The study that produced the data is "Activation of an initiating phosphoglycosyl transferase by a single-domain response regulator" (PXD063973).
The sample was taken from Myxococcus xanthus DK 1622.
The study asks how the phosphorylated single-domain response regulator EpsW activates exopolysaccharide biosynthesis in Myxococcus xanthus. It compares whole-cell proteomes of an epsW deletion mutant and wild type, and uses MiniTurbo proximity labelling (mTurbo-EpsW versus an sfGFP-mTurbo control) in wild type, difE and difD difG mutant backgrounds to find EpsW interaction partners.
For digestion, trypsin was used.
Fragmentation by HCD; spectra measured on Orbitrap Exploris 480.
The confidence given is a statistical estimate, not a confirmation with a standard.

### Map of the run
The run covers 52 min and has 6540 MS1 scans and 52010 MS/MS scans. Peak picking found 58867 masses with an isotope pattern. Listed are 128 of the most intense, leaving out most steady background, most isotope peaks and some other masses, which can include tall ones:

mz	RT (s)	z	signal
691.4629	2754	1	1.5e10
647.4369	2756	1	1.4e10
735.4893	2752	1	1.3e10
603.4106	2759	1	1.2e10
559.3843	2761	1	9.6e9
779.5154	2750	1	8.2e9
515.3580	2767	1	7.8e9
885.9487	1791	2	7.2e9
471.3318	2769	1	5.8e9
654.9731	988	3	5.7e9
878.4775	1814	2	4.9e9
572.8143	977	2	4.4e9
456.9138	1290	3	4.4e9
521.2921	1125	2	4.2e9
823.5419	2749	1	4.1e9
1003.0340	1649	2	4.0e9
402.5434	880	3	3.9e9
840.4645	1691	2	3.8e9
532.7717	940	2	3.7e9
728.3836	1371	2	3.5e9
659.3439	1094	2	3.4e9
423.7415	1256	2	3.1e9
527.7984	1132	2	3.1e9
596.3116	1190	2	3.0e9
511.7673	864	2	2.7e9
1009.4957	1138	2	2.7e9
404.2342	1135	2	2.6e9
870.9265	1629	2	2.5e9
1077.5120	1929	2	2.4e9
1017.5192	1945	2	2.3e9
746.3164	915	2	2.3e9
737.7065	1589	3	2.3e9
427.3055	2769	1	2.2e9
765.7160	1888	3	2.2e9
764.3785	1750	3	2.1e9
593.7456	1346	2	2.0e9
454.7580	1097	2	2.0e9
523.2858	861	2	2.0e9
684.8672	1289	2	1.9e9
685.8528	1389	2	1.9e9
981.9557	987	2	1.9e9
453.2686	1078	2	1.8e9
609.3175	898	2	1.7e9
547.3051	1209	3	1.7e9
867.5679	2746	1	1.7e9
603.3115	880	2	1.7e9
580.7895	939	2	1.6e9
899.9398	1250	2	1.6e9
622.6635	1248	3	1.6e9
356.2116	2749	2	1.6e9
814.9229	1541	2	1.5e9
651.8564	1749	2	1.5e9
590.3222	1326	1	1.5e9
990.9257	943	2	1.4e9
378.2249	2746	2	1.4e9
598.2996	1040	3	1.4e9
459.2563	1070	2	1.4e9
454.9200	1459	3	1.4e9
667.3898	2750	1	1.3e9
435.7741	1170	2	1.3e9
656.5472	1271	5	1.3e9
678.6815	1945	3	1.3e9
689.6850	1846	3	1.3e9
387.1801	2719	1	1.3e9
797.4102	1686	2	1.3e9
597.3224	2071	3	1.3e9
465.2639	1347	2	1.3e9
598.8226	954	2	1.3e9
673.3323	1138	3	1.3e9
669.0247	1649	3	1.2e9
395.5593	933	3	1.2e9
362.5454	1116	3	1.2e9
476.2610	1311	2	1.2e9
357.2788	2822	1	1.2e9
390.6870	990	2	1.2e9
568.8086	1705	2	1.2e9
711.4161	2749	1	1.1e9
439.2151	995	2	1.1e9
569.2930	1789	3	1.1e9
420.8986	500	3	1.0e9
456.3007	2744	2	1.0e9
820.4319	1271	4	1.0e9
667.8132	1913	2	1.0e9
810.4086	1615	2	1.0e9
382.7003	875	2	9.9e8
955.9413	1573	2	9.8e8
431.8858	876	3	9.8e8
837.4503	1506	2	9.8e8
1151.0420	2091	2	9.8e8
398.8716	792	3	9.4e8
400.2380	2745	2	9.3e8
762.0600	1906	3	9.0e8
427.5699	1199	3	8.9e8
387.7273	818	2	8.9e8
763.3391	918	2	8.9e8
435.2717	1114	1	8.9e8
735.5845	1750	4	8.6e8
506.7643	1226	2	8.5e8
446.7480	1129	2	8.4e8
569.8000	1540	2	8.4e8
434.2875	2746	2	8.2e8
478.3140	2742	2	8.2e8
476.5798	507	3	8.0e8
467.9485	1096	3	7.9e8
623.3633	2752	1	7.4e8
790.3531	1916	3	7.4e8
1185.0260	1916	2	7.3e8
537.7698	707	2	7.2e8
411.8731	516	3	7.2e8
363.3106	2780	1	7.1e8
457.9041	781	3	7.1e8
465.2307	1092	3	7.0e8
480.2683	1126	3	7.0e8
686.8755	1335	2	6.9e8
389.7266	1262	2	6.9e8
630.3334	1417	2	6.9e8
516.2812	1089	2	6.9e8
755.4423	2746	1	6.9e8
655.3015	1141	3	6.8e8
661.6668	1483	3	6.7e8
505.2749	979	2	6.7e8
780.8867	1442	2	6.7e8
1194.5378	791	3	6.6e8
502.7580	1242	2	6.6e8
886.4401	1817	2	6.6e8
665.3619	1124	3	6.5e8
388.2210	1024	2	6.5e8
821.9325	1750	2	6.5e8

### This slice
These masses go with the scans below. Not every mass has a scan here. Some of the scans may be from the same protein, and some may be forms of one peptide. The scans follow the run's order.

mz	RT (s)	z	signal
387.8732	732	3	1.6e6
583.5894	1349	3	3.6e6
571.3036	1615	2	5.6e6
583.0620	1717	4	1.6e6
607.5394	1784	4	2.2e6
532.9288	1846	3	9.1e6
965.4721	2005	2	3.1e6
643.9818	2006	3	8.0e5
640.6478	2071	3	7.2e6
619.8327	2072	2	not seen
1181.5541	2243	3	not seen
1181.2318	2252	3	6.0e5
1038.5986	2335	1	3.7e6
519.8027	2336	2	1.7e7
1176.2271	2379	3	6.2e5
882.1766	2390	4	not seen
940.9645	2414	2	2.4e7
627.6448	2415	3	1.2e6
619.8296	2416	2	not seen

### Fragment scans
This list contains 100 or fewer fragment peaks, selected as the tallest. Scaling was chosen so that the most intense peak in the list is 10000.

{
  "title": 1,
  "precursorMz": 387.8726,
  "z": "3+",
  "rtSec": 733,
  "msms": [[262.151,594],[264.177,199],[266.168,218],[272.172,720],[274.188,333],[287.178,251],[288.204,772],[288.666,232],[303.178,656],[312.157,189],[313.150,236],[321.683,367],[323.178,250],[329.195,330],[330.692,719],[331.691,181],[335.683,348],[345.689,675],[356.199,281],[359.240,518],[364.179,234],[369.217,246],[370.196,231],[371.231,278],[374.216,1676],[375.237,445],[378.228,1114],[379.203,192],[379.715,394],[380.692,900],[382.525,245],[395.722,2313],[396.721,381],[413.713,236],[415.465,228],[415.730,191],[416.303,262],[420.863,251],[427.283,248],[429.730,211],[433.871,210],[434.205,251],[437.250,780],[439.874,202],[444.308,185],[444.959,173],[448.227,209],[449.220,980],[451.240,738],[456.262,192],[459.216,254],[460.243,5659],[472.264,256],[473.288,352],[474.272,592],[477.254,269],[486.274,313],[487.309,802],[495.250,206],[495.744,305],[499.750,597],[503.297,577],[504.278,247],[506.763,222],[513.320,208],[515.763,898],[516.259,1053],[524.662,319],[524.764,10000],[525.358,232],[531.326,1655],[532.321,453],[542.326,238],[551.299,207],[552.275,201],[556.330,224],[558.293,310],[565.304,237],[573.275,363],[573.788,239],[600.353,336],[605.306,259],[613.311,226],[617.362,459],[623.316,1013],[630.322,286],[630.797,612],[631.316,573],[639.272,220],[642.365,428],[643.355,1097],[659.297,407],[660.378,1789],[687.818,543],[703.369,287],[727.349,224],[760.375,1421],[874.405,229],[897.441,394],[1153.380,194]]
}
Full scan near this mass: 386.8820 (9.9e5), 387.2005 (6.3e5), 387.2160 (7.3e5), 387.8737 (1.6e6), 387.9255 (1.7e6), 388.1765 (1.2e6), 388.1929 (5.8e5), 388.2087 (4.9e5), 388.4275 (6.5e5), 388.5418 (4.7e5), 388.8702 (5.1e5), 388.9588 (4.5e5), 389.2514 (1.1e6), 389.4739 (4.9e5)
Likeliest peptide: LEEMRQSIR (0.90)
From: NADH-quinone oxidoreductase subunit D (nuoD, Q1D8S7)
Assigned peaks:
| m/z | ion |
|---|---|
| 524.764 | y8^2+ |
| 460.243 | y7^2+ |
| 395.722 | y6^2+ |
| 515.763 | y8-18^2+ |
| 288.204 | y2 |
| 451.240 | y7-18^2+ |
| 503.297 | y4 |
| 375.237 | y3 |
| 642.365 | y5-17 |
| 874.405 | b7 |
Another precursor seems to contribute: SSGGDFTHHADYVR [z=4] - y2 274.188, y3 437.250, y4 552.275, y5 623.316, y6 760.375

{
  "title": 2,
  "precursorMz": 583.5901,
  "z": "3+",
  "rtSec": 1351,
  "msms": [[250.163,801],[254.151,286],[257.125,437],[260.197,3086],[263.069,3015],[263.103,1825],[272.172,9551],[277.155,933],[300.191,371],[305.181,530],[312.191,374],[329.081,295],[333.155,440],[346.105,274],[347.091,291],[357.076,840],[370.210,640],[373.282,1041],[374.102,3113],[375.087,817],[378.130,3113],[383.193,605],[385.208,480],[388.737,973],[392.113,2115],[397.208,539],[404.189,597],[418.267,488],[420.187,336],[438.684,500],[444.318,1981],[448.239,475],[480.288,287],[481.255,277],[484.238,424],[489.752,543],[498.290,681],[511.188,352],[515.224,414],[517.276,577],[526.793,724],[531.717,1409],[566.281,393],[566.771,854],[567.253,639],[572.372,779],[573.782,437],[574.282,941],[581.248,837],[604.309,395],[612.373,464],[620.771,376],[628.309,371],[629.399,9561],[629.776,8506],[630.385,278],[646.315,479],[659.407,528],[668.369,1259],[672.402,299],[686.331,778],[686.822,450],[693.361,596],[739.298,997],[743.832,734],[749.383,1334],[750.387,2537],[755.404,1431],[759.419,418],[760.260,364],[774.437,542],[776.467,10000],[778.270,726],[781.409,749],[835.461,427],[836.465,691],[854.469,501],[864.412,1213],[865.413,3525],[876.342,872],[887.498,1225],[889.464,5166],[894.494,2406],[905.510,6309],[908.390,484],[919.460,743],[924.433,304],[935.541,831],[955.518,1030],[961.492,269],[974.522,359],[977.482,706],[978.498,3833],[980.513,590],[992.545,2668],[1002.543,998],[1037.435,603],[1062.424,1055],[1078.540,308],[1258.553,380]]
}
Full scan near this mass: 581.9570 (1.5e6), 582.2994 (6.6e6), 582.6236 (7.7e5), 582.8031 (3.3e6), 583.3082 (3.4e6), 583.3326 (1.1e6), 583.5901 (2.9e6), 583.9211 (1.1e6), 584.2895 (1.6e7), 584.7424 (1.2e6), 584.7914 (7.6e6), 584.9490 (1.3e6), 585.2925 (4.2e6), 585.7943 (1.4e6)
Likeliest peptide: DFDIPVGEHGDNYDR (0.99)
From: NADH-quinone oxidoreductase subunit D (nuoD, Q1D8S7)
Assigned peaks:
| m/z | ion |
|---|---|
| 629.776 | y11^2+ |
| 378.130 | b3 |
| 263.103 | b2 |
| 531.717 | y9^2+ |
| 1062.424 | y9 |
| 739.298 | y6 |
| 581.248 | y10^2+ |
| 743.832 | y13^2+ |
| 567.253 | y4 |
| 438.684 | y7^2+ |
| 1258.553 | y11 |
| 620.771 | y11-18^2+ |

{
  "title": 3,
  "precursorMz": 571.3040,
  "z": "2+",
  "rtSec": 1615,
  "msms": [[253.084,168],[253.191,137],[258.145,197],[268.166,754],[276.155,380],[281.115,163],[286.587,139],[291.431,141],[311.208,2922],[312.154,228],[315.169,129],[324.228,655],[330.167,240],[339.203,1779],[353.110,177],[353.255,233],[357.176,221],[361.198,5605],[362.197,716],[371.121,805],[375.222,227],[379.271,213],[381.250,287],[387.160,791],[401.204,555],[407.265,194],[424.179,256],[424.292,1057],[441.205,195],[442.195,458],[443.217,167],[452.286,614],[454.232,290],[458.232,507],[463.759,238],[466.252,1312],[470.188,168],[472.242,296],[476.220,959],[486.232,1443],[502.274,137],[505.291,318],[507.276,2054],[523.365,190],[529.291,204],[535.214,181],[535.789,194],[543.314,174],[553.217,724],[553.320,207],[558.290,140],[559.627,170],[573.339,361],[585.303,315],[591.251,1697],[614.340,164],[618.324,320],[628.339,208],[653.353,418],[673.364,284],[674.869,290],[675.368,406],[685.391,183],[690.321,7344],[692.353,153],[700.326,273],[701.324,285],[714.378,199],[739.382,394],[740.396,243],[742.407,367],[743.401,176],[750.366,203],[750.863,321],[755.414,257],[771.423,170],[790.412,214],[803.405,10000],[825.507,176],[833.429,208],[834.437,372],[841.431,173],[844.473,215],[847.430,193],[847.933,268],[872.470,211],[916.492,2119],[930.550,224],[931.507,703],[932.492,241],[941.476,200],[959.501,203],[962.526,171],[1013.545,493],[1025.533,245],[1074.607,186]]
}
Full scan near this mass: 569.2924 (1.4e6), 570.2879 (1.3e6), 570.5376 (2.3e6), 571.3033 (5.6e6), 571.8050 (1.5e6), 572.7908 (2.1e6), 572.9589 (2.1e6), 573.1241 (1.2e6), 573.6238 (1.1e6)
Likeliest peptide: AGPIIVDDWR (0.99)
From: NADH-quinone oxidoreductase subunit D (nuoD, Q1D8S7)
Assigned peaks:
| m/z | ion |
|---|---|
| 803.405 | y6 |
| 690.321 | y5 |
| 361.198 | y2 |
| 311.208 | a4 |
| 916.492 | y7 |
| 507.276 | y8^2+ |
| 339.203 | b4 |
| 591.251 | y4 |
| 424.292 | a5 |
| 476.220 | y3 |
| 268.166 | int GPI |
| 324.228 | int PII |
| 452.286 | b5 |
| 1013.545 | y8 |
| 653.353 | int PIIVDD |
| 381.250 | int GPII |
| 535.789 | y9^2+ |
| 443.217 | int IVDD |

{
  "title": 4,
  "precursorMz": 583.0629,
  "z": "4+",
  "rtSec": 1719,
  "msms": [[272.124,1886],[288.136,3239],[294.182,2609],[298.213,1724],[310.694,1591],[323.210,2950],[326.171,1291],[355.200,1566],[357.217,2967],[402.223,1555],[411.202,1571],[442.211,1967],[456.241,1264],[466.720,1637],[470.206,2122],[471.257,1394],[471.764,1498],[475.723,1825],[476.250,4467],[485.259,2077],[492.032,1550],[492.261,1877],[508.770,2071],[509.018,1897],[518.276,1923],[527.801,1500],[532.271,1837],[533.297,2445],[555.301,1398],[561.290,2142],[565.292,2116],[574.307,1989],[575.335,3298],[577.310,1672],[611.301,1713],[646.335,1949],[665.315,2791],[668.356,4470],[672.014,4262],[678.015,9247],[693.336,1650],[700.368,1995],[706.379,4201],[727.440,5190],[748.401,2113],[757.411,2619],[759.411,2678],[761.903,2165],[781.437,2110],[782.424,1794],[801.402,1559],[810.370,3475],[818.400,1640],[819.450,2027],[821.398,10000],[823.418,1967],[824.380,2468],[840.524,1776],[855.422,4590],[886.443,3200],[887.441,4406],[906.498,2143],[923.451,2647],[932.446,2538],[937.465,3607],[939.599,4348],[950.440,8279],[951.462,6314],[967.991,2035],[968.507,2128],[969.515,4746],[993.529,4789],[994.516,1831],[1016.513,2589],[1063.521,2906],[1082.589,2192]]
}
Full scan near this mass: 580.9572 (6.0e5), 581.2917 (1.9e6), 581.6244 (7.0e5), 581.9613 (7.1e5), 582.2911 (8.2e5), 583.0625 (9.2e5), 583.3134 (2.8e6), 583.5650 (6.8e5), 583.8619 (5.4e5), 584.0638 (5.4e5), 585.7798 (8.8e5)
Likeliest peptide: IALPPKPEVYGTIEGVM(+15.99)SHFK (0.99)
From: NADH-quinone oxidoreductase subunit D (nuoD, Q1D8S7)
Assigned peaks:
| m/z | ion |
|---|---|
| 821.398 | y7 |
| 678.015 | y18^3+ |
| 950.440 | y8 |
| 855.422 | y15^2+ |
| 886.443 | y8-64 |
| 323.210 | int PPK |
| 1063.521 | y9 |
| 665.315 | y5 |
| 294.182 | y2 |
| 1016.513 | y18^2+ |
| 932.446 | y8-18 |
| 906.498 | b17^2+ |
| 967.991 | y17^2+ |
| 823.418 | y15-64^2+ |
| 518.276 | y4 |
| 532.271 | y9^2+ |
| 475.723 | y8^2+ |
| 298.213 | b3 |
| 611.301 | y11^2+ |
| 466.720 | y8-18^2+ |
| 411.202 | y7^2+ |
| 355.200 | int KPE |
| 326.171 | int PEV |

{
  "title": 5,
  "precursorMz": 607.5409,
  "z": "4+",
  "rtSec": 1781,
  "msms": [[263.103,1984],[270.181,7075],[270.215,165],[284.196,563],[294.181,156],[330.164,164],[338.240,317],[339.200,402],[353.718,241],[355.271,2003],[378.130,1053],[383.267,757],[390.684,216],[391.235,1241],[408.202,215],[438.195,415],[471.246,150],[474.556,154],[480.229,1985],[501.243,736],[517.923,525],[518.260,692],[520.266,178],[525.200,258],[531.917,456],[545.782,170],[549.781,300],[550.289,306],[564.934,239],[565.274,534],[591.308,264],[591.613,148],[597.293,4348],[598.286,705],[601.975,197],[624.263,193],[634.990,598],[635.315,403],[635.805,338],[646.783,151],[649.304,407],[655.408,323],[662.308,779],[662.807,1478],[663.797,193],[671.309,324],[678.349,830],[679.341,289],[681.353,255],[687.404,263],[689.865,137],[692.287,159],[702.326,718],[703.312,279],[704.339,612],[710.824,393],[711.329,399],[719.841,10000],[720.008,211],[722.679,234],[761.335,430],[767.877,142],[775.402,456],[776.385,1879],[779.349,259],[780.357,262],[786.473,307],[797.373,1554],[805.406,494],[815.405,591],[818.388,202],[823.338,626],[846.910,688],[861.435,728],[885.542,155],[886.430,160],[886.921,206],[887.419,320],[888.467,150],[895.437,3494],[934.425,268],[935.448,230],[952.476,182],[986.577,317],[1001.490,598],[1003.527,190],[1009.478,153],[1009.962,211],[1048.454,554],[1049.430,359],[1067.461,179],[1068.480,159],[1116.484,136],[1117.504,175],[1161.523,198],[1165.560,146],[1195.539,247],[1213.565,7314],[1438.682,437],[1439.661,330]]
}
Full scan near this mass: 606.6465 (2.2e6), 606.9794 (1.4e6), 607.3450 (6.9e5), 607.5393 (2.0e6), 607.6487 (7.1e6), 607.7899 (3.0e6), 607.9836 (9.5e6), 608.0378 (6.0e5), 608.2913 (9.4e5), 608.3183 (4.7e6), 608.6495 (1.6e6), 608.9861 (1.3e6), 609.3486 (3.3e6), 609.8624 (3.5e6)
Likeliest peptide: FDFDIPVGEHGDNYDRYLVR (0.99)
From: NADH-quinone oxidoreductase subunit D (nuoD, Q1D8S7)
Assigned peaks:
| m/z | ion |
|---|---|
| 597.293 | y15^3+ |
| 895.437 | y15^2+ |
| 263.103 | b2 |
| 797.373 | y13^2+ |
| 378.130 | int DFD |
| 598.286 | y9-18^2+ |
| 846.910 | y14^2+ |
| 704.339 | y11^2+ |
| 634.990 | y16^3+ |
| 531.917 | y13^3+ |
| 635.805 | y10^2+ |
| 887.419 | y15-17^2+ isotope |
| 549.781 | y8^2+ |
| 525.200 | b4 |
| 353.718 | y5^2+ |
| 564.934 | y14^3+ |
| 886.921 | y15-17^2+ |
| 886.430 | y15-18^2+ |
| 1068.480 | b18-18^2+ |
| 1009.478 | y17^2+ |

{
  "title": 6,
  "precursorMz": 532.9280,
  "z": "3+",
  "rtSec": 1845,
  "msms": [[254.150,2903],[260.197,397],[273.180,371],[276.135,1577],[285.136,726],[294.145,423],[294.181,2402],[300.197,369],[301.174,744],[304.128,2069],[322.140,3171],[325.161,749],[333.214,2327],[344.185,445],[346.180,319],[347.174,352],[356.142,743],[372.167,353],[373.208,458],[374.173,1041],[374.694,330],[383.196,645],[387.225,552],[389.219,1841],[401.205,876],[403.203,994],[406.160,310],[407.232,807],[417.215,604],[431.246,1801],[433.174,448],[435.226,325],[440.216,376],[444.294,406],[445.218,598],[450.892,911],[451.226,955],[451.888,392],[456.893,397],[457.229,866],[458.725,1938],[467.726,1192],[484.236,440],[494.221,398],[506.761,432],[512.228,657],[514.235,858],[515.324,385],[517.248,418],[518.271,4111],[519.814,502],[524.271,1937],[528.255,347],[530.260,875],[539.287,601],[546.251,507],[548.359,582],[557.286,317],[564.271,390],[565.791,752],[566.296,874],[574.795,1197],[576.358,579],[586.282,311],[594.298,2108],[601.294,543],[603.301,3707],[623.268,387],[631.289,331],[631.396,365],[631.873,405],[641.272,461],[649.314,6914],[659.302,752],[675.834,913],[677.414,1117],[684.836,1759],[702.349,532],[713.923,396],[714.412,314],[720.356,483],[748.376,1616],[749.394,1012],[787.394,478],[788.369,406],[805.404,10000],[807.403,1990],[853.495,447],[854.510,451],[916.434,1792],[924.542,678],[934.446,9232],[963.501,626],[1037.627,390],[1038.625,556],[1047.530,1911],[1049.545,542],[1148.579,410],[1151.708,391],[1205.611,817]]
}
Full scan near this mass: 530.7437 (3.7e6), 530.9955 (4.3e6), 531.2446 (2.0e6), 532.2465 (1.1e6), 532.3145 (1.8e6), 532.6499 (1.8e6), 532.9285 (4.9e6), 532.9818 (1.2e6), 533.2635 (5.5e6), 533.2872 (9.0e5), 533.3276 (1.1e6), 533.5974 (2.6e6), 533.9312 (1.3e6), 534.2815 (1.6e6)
Likeliest peptide: EVYGTIEGVMSHFK (0.99)
From: NADH-quinone oxidoreductase subunit D (nuoD, Q1D8S7)
Assigned peaks:
| m/z | ion |
|---|---|
| 805.404 | y7 |
| 934.446 | y8 |
| 649.314 | y5 |
| 518.271 | y4 |
| 603.301 | y11^2+ |
| 322.140 | int YGT |
| 294.181 | y2 |
| 594.298 | y11-18^2+ |
| 304.128 | int YGT-18 |
| 458.725 | y8-18^2+ |
| 524.271 | y9^2+ |
| 1047.530 | y9 |
| 431.246 | y3 |
| 916.434 | y8-18 |
| 684.836 | y12^2+ |
| 748.376 | y6 |
| 574.795 | y10^2+ |
| 467.726 | y8^2+ |
| 374.173 | b3-18 |
| 403.203 | y7^2+ |
| 675.834 | y12-18^2+ |
| 401.205 | int GTIE |
| 566.296 | y10-18^2+ isotope |
| 1205.611 | y11 |
| 565.791 | y10-18^2+ |
| 325.161 | y5^2+ |
| 356.142 | int MSH |
| 285.136 | int HF |
| 787.394 | y7-18 |
| 344.185 | int TIE |
| 1148.579 | y10 |
| 788.369 | y7-17 |
| 456.893 | y12^3+ |
| 372.167 | int SHF |
| 374.694 | y6^2+ |
| 435.226 | int YGTI |

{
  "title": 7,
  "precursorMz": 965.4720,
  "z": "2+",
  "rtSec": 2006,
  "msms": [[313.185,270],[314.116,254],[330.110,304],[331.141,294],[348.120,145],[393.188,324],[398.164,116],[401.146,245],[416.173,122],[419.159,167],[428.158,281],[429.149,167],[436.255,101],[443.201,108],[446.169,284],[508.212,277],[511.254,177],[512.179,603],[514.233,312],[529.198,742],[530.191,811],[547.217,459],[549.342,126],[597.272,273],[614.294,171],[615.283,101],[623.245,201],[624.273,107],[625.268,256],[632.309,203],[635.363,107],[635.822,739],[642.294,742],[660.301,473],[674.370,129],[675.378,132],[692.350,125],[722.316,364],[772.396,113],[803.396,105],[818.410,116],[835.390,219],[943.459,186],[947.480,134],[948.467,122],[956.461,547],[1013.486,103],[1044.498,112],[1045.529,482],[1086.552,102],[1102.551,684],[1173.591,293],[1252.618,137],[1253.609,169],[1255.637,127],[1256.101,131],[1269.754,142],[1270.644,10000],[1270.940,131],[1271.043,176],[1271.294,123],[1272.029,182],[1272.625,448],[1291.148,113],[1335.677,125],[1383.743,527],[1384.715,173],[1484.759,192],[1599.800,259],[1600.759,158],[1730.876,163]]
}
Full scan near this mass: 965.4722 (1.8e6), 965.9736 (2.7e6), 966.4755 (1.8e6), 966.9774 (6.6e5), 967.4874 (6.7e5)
Likeliest peptide: QAMDTIPAGPIIVDDW(+31.99)R (0.90)
From: NADH-quinone oxidoreductase subunit D (nuoD, Q1D8S7)
Assigned peaks:
| m/z | ion |
|---|---|
| 1270.644 | y11 |
| 530.191 | b5-17 |
| 529.198 | b5-18 |
| 642.294 | b6-18 |
| 635.822 | y11^2+ |
| 1102.551 | y9 |
| 956.461 | prec-18^2+ |
| 1383.743 | y12 |
| 1045.529 | y8 |
| 660.301 | b6 |
| 547.217 | b5 |
| 722.316 | y5 |
| 393.188 | y2 |
| 330.110 | int MDT-18 |
| 331.141 | b3 |
| 1173.591 | y10 |
| 446.169 | b4 |
| 428.158 | b4-18 |
| 508.212 | y3 |
| 1599.800 | y14 |
| 314.116 | b3-17 |
| 835.390 | y6 |
| 632.309 | a6 |
| 623.245 | y4 |
| 1484.759 | y13 |
| 1253.609 | y11-17 |
| 429.149 | b4-17 |
| 419.159 | int AMDT |
| 348.120 | int MDT |
| 1252.618 | y11-18 |
| 549.342 | int PAGPII |
| 948.467 | y7 |
| 436.255 | int PAGPI |

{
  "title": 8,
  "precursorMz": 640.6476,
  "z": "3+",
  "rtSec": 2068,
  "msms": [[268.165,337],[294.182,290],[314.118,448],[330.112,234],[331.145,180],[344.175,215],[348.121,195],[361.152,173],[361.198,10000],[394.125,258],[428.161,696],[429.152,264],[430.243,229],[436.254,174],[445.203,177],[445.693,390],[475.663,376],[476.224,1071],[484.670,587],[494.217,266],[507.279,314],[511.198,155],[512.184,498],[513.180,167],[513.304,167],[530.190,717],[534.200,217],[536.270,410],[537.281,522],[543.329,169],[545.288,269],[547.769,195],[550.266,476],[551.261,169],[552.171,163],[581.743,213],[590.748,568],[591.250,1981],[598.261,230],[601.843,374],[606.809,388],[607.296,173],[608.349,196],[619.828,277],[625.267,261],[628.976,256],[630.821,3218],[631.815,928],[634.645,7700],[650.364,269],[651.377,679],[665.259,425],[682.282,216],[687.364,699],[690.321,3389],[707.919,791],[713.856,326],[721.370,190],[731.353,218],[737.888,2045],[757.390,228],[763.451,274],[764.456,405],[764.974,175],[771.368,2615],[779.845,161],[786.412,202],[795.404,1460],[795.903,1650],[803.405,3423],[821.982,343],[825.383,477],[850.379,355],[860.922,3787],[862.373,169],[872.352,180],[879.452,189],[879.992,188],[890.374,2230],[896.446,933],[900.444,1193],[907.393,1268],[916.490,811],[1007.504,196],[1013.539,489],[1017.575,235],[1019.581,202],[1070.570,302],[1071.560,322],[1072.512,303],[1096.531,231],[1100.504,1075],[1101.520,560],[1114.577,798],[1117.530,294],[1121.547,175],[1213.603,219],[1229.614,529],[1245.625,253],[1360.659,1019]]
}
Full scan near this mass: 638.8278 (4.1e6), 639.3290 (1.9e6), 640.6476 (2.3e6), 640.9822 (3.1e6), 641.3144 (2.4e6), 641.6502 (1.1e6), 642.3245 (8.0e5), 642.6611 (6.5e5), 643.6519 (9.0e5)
Likeliest peptide: none found

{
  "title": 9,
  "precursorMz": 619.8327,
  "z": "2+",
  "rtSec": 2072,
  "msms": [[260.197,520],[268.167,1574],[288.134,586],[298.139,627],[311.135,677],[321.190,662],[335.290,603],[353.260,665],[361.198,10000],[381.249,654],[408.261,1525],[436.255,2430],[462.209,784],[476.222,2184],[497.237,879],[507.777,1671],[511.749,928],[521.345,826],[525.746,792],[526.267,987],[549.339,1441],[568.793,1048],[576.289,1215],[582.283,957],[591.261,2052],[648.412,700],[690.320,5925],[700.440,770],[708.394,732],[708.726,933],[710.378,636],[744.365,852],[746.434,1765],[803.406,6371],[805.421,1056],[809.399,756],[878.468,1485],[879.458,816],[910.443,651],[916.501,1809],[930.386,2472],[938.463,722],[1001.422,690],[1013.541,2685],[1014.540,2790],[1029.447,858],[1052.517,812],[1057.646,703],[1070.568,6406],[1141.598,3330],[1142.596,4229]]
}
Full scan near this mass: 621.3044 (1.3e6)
Against scan 3, the neutral mass is about 97.06 Da heavier. Recurring here: that scan's y2, y3, y5, y6 and y8. Shifted by that mass: that scan's b4 to 436.255 (b5 here), b5 to 549.339 (b6 here).
Likeliest peptide: PAGPIIVDDWR (0.99)
From: NADH-quinone oxidoreductase subunit D (nuoD, Q1D8S7)
Assigned peaks:
| m/z | ion |
|---|---|
| 361.198 | y2 |
| 1070.568 | y9 |
| 803.406 | y6 |
| 690.320 | y5 |
| 1142.596 | y10 isotope |
| 1141.598 | y10 |
| 1014.540 | y8 isotope |
| 1013.541 | y8 |
| 436.255 | b5 |
| 476.222 | y3 |
| 268.167 | int GPI |
| 408.261 | a5 |
| 878.468 | b9 |
| 549.339 | b6 |
| 521.345 | a6 |
| 648.412 | b7 |
| 381.249 | int GPII |

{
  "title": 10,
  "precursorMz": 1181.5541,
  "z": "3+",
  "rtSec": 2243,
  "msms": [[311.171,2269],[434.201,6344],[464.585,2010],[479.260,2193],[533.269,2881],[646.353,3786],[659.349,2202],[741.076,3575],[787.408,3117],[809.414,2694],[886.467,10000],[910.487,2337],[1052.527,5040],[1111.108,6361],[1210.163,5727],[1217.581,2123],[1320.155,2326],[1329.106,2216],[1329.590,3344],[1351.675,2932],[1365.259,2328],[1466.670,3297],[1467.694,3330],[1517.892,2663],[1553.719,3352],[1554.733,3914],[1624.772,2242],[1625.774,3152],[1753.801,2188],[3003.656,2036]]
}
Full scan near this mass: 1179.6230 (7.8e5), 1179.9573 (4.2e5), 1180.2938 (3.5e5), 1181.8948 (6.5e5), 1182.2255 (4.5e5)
Likeliest peptide: LVM(+15.99)EGIQVPAGEVYDATEASN(+0.98)GELGWYLVSDGR (0.90)
From: NADH-quinone oxidoreductase subunit D (nuoD, Q1D8S7)
Assigned peaks:
| m/z | ion |
|---|---|
| 886.467 | b8 |
| 434.201 | y4 |
| 1052.527 | y9 |
| 1554.733 | y14 isotope |
| 646.353 | y6 |
| 1553.719 | y14 |
| 1466.670 | y13 |
| 1625.774 | y15 isotope |
| 787.408 | b7 |
| 1351.675 | y12 |
| 533.269 | y5 |
| 809.414 | y7 |
| 1624.772 | y15 |
| 1329.106 | y25^2+ |
| 659.349 | b6 |
| 1753.801 | y16 |

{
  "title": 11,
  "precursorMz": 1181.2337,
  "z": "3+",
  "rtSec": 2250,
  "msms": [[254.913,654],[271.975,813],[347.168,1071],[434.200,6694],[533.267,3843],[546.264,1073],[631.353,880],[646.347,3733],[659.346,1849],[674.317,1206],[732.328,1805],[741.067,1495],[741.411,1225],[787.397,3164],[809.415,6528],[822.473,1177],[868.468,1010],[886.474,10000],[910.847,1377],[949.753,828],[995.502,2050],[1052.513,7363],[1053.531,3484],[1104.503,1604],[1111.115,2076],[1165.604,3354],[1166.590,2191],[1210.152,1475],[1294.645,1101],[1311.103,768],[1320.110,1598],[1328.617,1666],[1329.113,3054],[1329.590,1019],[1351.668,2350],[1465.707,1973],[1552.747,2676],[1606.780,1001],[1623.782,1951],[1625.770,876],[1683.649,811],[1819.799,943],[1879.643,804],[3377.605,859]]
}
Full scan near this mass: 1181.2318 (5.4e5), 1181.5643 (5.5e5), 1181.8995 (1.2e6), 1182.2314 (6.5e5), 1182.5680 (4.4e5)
Compared with scan 10, the neutral mass is about 0.96 Da lighter. The peaks in common include scan 10's b7, b8, y4, y5, y6, y7, y9 and y12. Moved by the same mass, divided by the ion's charge: scan 10's y13 to 1465.707, y14 to 1552.747, y15 to 1623.782, y25^2+ to 1328.617.
Likeliest peptide: LVM(+15.99)EGIQVPAGEVYDATEASNGELGWYLVSDGR (0.99)
From: NADH-quinone oxidoreductase subunit D (nuoD, Q1D8S7)
Assigned peaks:
| m/z | ion |
|---|---|
| 886.474 | b8 |
| 1052.513 | y9 |
| 434.200 | y4 |
| 809.415 | y7 |
| 533.267 | y5 |
| 646.347 | y6 |
| 1165.604 | y10 |
| 787.397 | b7 |
| 1329.113 | y25^2+ isotope |
| 1552.747 | y14 |
| 1351.668 | y12 |
| 995.502 | y8 |
| 1465.707 | y13 |
| 1623.782 | y15 |
| 659.346 | b6 |
| 1328.617 | y25^2+ |
| 1320.110 | y25-17^2+ |
| 822.473 | b8-64 |
| 1294.645 | y11 |
| 546.264 | b5 |
| 347.168 | y3 |
| 868.468 | b8-18 |
| 631.353 | a6 |

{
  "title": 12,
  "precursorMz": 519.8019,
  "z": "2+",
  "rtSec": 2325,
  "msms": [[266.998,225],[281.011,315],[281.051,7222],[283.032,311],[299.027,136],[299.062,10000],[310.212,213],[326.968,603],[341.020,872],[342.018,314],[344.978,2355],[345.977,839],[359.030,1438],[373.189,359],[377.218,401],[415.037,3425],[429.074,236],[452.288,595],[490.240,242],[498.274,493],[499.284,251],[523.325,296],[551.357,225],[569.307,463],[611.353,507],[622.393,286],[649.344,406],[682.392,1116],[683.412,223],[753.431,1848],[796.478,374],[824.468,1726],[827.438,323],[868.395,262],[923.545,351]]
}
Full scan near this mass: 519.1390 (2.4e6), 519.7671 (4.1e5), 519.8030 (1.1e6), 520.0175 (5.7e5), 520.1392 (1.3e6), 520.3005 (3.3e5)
Likeliest peptide: APGFPVLAAVP (0.90)
From: NADH-quinone oxidoreductase subunit D (nuoD, Q1D8S7)
Assigned peaks:
| m/z | ion |
|---|---|
| 753.431 | b8 |
| 824.468 | b9 |
| 682.392 | b7 |
| 569.307 | b6 |
| 796.478 | a9 |
| 373.189 | b4 |
| 923.545 | b10 |

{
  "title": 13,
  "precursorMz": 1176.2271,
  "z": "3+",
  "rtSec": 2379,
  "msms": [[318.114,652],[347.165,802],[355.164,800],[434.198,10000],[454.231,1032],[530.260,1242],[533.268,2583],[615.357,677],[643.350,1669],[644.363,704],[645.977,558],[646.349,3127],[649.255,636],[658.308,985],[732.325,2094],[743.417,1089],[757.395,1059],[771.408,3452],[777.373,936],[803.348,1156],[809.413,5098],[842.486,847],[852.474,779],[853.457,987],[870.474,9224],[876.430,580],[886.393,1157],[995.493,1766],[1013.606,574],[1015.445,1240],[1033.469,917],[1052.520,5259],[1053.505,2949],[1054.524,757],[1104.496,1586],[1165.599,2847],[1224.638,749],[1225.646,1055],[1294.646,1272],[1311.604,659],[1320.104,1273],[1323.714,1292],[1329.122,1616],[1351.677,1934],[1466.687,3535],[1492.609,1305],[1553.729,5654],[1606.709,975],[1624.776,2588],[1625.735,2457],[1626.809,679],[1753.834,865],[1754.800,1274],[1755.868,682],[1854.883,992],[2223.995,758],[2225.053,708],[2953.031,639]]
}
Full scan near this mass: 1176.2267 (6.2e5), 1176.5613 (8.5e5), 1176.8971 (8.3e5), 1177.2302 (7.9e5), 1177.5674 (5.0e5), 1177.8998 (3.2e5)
Against scan 10, this peptide measures about 15.98 Da lighter. Recurring here: scan 10's y7, y9, y12, y13, y14, y15, y16 and y25^2+. Shifted by that mass: scan 10's b8 to 870.474.
Likeliest peptide: LVMEGIQVPAGEVYDATEASN(+0.98)GELGWYLVSDGR (0.99)
From: NADH-quinone oxidoreductase subunit D (nuoD, Q1D8S7)
Assigned peaks:
| m/z | ion |
|---|---|
| 434.198 | y4 |
| 870.474 | b8 |
| 1553.729 | y14 |
| 1052.520 | y9 |
| 809.413 | y7 |
| 1466.687 | y13 |
| 771.408 | b7 |
| 646.349 | y6 |
| 1165.599 | y10 |
| 1624.776 | y15 |
| 533.268 | y5 |
| 1351.677 | y12 |
| 995.493 | y8 |
| 643.350 | b6 |
| 1329.122 | y25^2+ |
| 1323.714 | b13 |
| 1320.104 | y25-18^2+ |
| 1294.646 | y11 |
| 530.260 | b5 |
| 743.417 | a7 |
| 1225.646 | b12 isotope |
| 454.231 | int PAGEV |
| 1854.883 | y17 |
| 853.457 | b8-17 |
| 777.373 | y14^2+ |
| 1753.834 | y16 |
| 842.486 | a8 |
| 347.165 | y3 |
| 355.164 | int PAGE |
| 852.474 | b8-18 |
| 1224.638 | b12 |
| 1755.868 | b17-18 |
| 615.357 | a6 |
| 318.114 | int MEG |

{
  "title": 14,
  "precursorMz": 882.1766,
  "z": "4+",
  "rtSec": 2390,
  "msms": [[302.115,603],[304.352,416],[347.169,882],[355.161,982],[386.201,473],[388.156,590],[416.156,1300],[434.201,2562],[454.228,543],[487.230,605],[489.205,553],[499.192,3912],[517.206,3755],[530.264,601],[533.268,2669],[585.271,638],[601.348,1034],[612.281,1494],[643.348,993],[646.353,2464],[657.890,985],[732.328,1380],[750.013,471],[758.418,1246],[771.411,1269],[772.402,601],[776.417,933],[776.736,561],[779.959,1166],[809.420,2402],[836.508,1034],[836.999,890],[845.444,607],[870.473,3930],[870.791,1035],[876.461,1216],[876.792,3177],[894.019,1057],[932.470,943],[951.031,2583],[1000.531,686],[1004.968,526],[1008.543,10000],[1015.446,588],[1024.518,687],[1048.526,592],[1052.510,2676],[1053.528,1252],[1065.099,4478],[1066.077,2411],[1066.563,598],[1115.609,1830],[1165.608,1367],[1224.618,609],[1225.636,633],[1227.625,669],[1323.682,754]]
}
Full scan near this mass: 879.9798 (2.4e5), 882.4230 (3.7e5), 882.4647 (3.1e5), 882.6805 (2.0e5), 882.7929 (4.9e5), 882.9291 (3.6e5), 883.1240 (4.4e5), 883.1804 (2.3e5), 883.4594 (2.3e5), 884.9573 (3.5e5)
Relative to scan 13, the neutral mass is about 0.98 Da lighter. Recurring here: scan 13's b12, y3, y4, y5, y6, y7, y9 and y10.
Likeliest peptide: LVMEGIQVPAGEVYDATEASNGELGWYLVSDGR (0.90)
From: NADH-quinone oxidoreductase subunit D (nuoD, Q1D8S7)
Assigned peaks:
| m/z | ion |
|---|---|
| 870.473 | b8 |
| 1052.510 | y9 |
| 533.268 | y5 |
| 434.201 | y4 |
| 646.353 | y6 |
| 809.420 | y7 |
| 1165.608 | y10 |
| 771.411 | b7 |
| 643.348 | b6 |
| 355.161 | int PAGE |
| 347.169 | y3 |
| 1323.682 | b13 |
| 1224.618 | b12 |
| 530.264 | b5 |
| 454.228 | int PAGEV |

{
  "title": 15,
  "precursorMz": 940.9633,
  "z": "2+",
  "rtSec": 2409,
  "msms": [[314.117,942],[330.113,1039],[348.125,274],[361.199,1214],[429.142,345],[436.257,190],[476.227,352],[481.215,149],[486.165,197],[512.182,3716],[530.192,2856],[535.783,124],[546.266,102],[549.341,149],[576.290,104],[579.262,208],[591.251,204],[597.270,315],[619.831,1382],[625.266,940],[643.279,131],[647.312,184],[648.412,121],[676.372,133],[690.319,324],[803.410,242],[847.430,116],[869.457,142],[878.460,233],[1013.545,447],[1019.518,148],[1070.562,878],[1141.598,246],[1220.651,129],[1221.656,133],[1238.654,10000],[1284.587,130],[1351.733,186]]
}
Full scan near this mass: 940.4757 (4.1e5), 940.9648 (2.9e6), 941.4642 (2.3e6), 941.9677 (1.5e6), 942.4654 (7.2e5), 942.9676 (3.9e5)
Compared with scan 9, the neutral mass is about 642.26 Da heavier. Recurring here: scan 9's y2, y3, y5, y6, y8, y9 and y10.
Likeliest peptide: (-17.03)-QAMDTIPAGPIIVDDWR (0.99)
From: NADH-quinone oxidoreductase subunit D (nuoD, Q1D8S7)
Assigned peaks:
| m/z | ion |
|---|---|
| 1238.654 | y11 |
| 512.182 | b5-18 |
| 530.192 | b5 |
| 619.831 | y11^2+ |
| 361.199 | y2 |
| 330.113 | int MDT-18 |
| 314.117 | b3 |
| 625.266 | b6-18 |
| 1070.562 | y9 |
| 1013.545 | y8 |
| 476.227 | y3 |
| 429.142 | b4 |
| 690.319 | y5 |
| 348.125 | int MDT |
| 1141.598 | y10 |
| 803.410 | y6 |
| 591.251 | y4 |
| 436.257 | int PAGPI |
| 1351.733 | y12 |
| 549.341 | int PAGPII |
| 1221.656 | y11-18 isotope |
| 676.372 | y12^2+ |
| 643.279 | b6 |
| 1220.651 | y11-18 |
| 535.783 | y9^2+ |

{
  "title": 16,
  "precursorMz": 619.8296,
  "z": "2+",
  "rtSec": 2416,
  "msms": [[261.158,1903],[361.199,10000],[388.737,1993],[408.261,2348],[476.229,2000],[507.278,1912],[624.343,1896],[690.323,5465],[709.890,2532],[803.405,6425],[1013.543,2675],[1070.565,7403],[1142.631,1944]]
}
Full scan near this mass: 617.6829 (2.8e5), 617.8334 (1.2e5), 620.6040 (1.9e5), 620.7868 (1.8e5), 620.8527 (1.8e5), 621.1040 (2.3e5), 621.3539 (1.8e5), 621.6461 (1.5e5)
Same precursor as scan 9, but 6 min later. Recurring here: that scan's y2, y3, y5, y6, y8 and y9.
Likeliest peptide: PAGPIIVDDWR (0.99)
From: NADH-quinone oxidoreductase subunit D (nuoD, Q1D8S7)
Assigned peaks:
| m/z | ion |
|---|---|
| 361.199 | y2 |
| 1070.565 | y9 |
| 803.405 | y6 |
| 690.323 | y5 |
| 1013.543 | y8 |
| 476.229 | y3 |
| 507.278 | y8^2+ |

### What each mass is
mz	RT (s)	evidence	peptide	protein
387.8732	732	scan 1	LEEMRQSIR	nuoD
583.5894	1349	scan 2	DFDIPVGEHGDNYDR	nuoD
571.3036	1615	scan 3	AGPIIVDDWR	nuoD
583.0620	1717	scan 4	IALPPKPEVYGTIEGVM(+15.99)SHFK	nuoD
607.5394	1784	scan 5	FDFDIPVGEHGDNYDRYLVR	nuoD
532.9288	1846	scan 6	EVYGTIEGVMSHFK	nuoD
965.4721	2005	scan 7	QAMDTIPAGPIIVDDW(+31.99)R	nuoD
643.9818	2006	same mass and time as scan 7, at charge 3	QAMDTIPAGPIIVDDW(+31.99)R	nuoD
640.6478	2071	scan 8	unknown	-
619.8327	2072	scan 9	PAGPIIVDDWR	nuoD
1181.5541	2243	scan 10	LVM(+15.99)EGIQVPAGEVYDATEASN(+0.98)GELGWYLVSDGR	nuoD
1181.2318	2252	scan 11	LVM(+15.99)EGIQVPAGEVYDATEASNGELGWYLVSDGR	nuoD
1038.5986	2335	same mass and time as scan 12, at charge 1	APGFPVLAAVP	nuoD
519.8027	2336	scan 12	APGFPVLAAVP	nuoD
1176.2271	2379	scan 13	LVMEGIQVPAGEVYDATEASN(+0.98)GELGWYLVSDGR	nuoD
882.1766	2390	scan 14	LVMEGIQVPAGEVYDATEASNGELGWYLVSDGR	nuoD
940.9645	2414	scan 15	(-17.03)-QAMDTIPAGPIIVDDWR	nuoD
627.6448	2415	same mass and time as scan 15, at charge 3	(-17.03)-QAMDTIPAGPIIVDDWR	nuoD
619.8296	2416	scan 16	PAGPIIVDDWR	nuoD

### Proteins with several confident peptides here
- Scans 1, 2, 3, 4, 5, 6, 7, 9, 10, 11, 12, 13, 14, 15 and 16: 10 peptides of NADH-quinone oxidoreductase subunit D (nuoD, Q1D8S7). These scans cover residues 266-294, 298-368 and 378-388 of its 415 residues.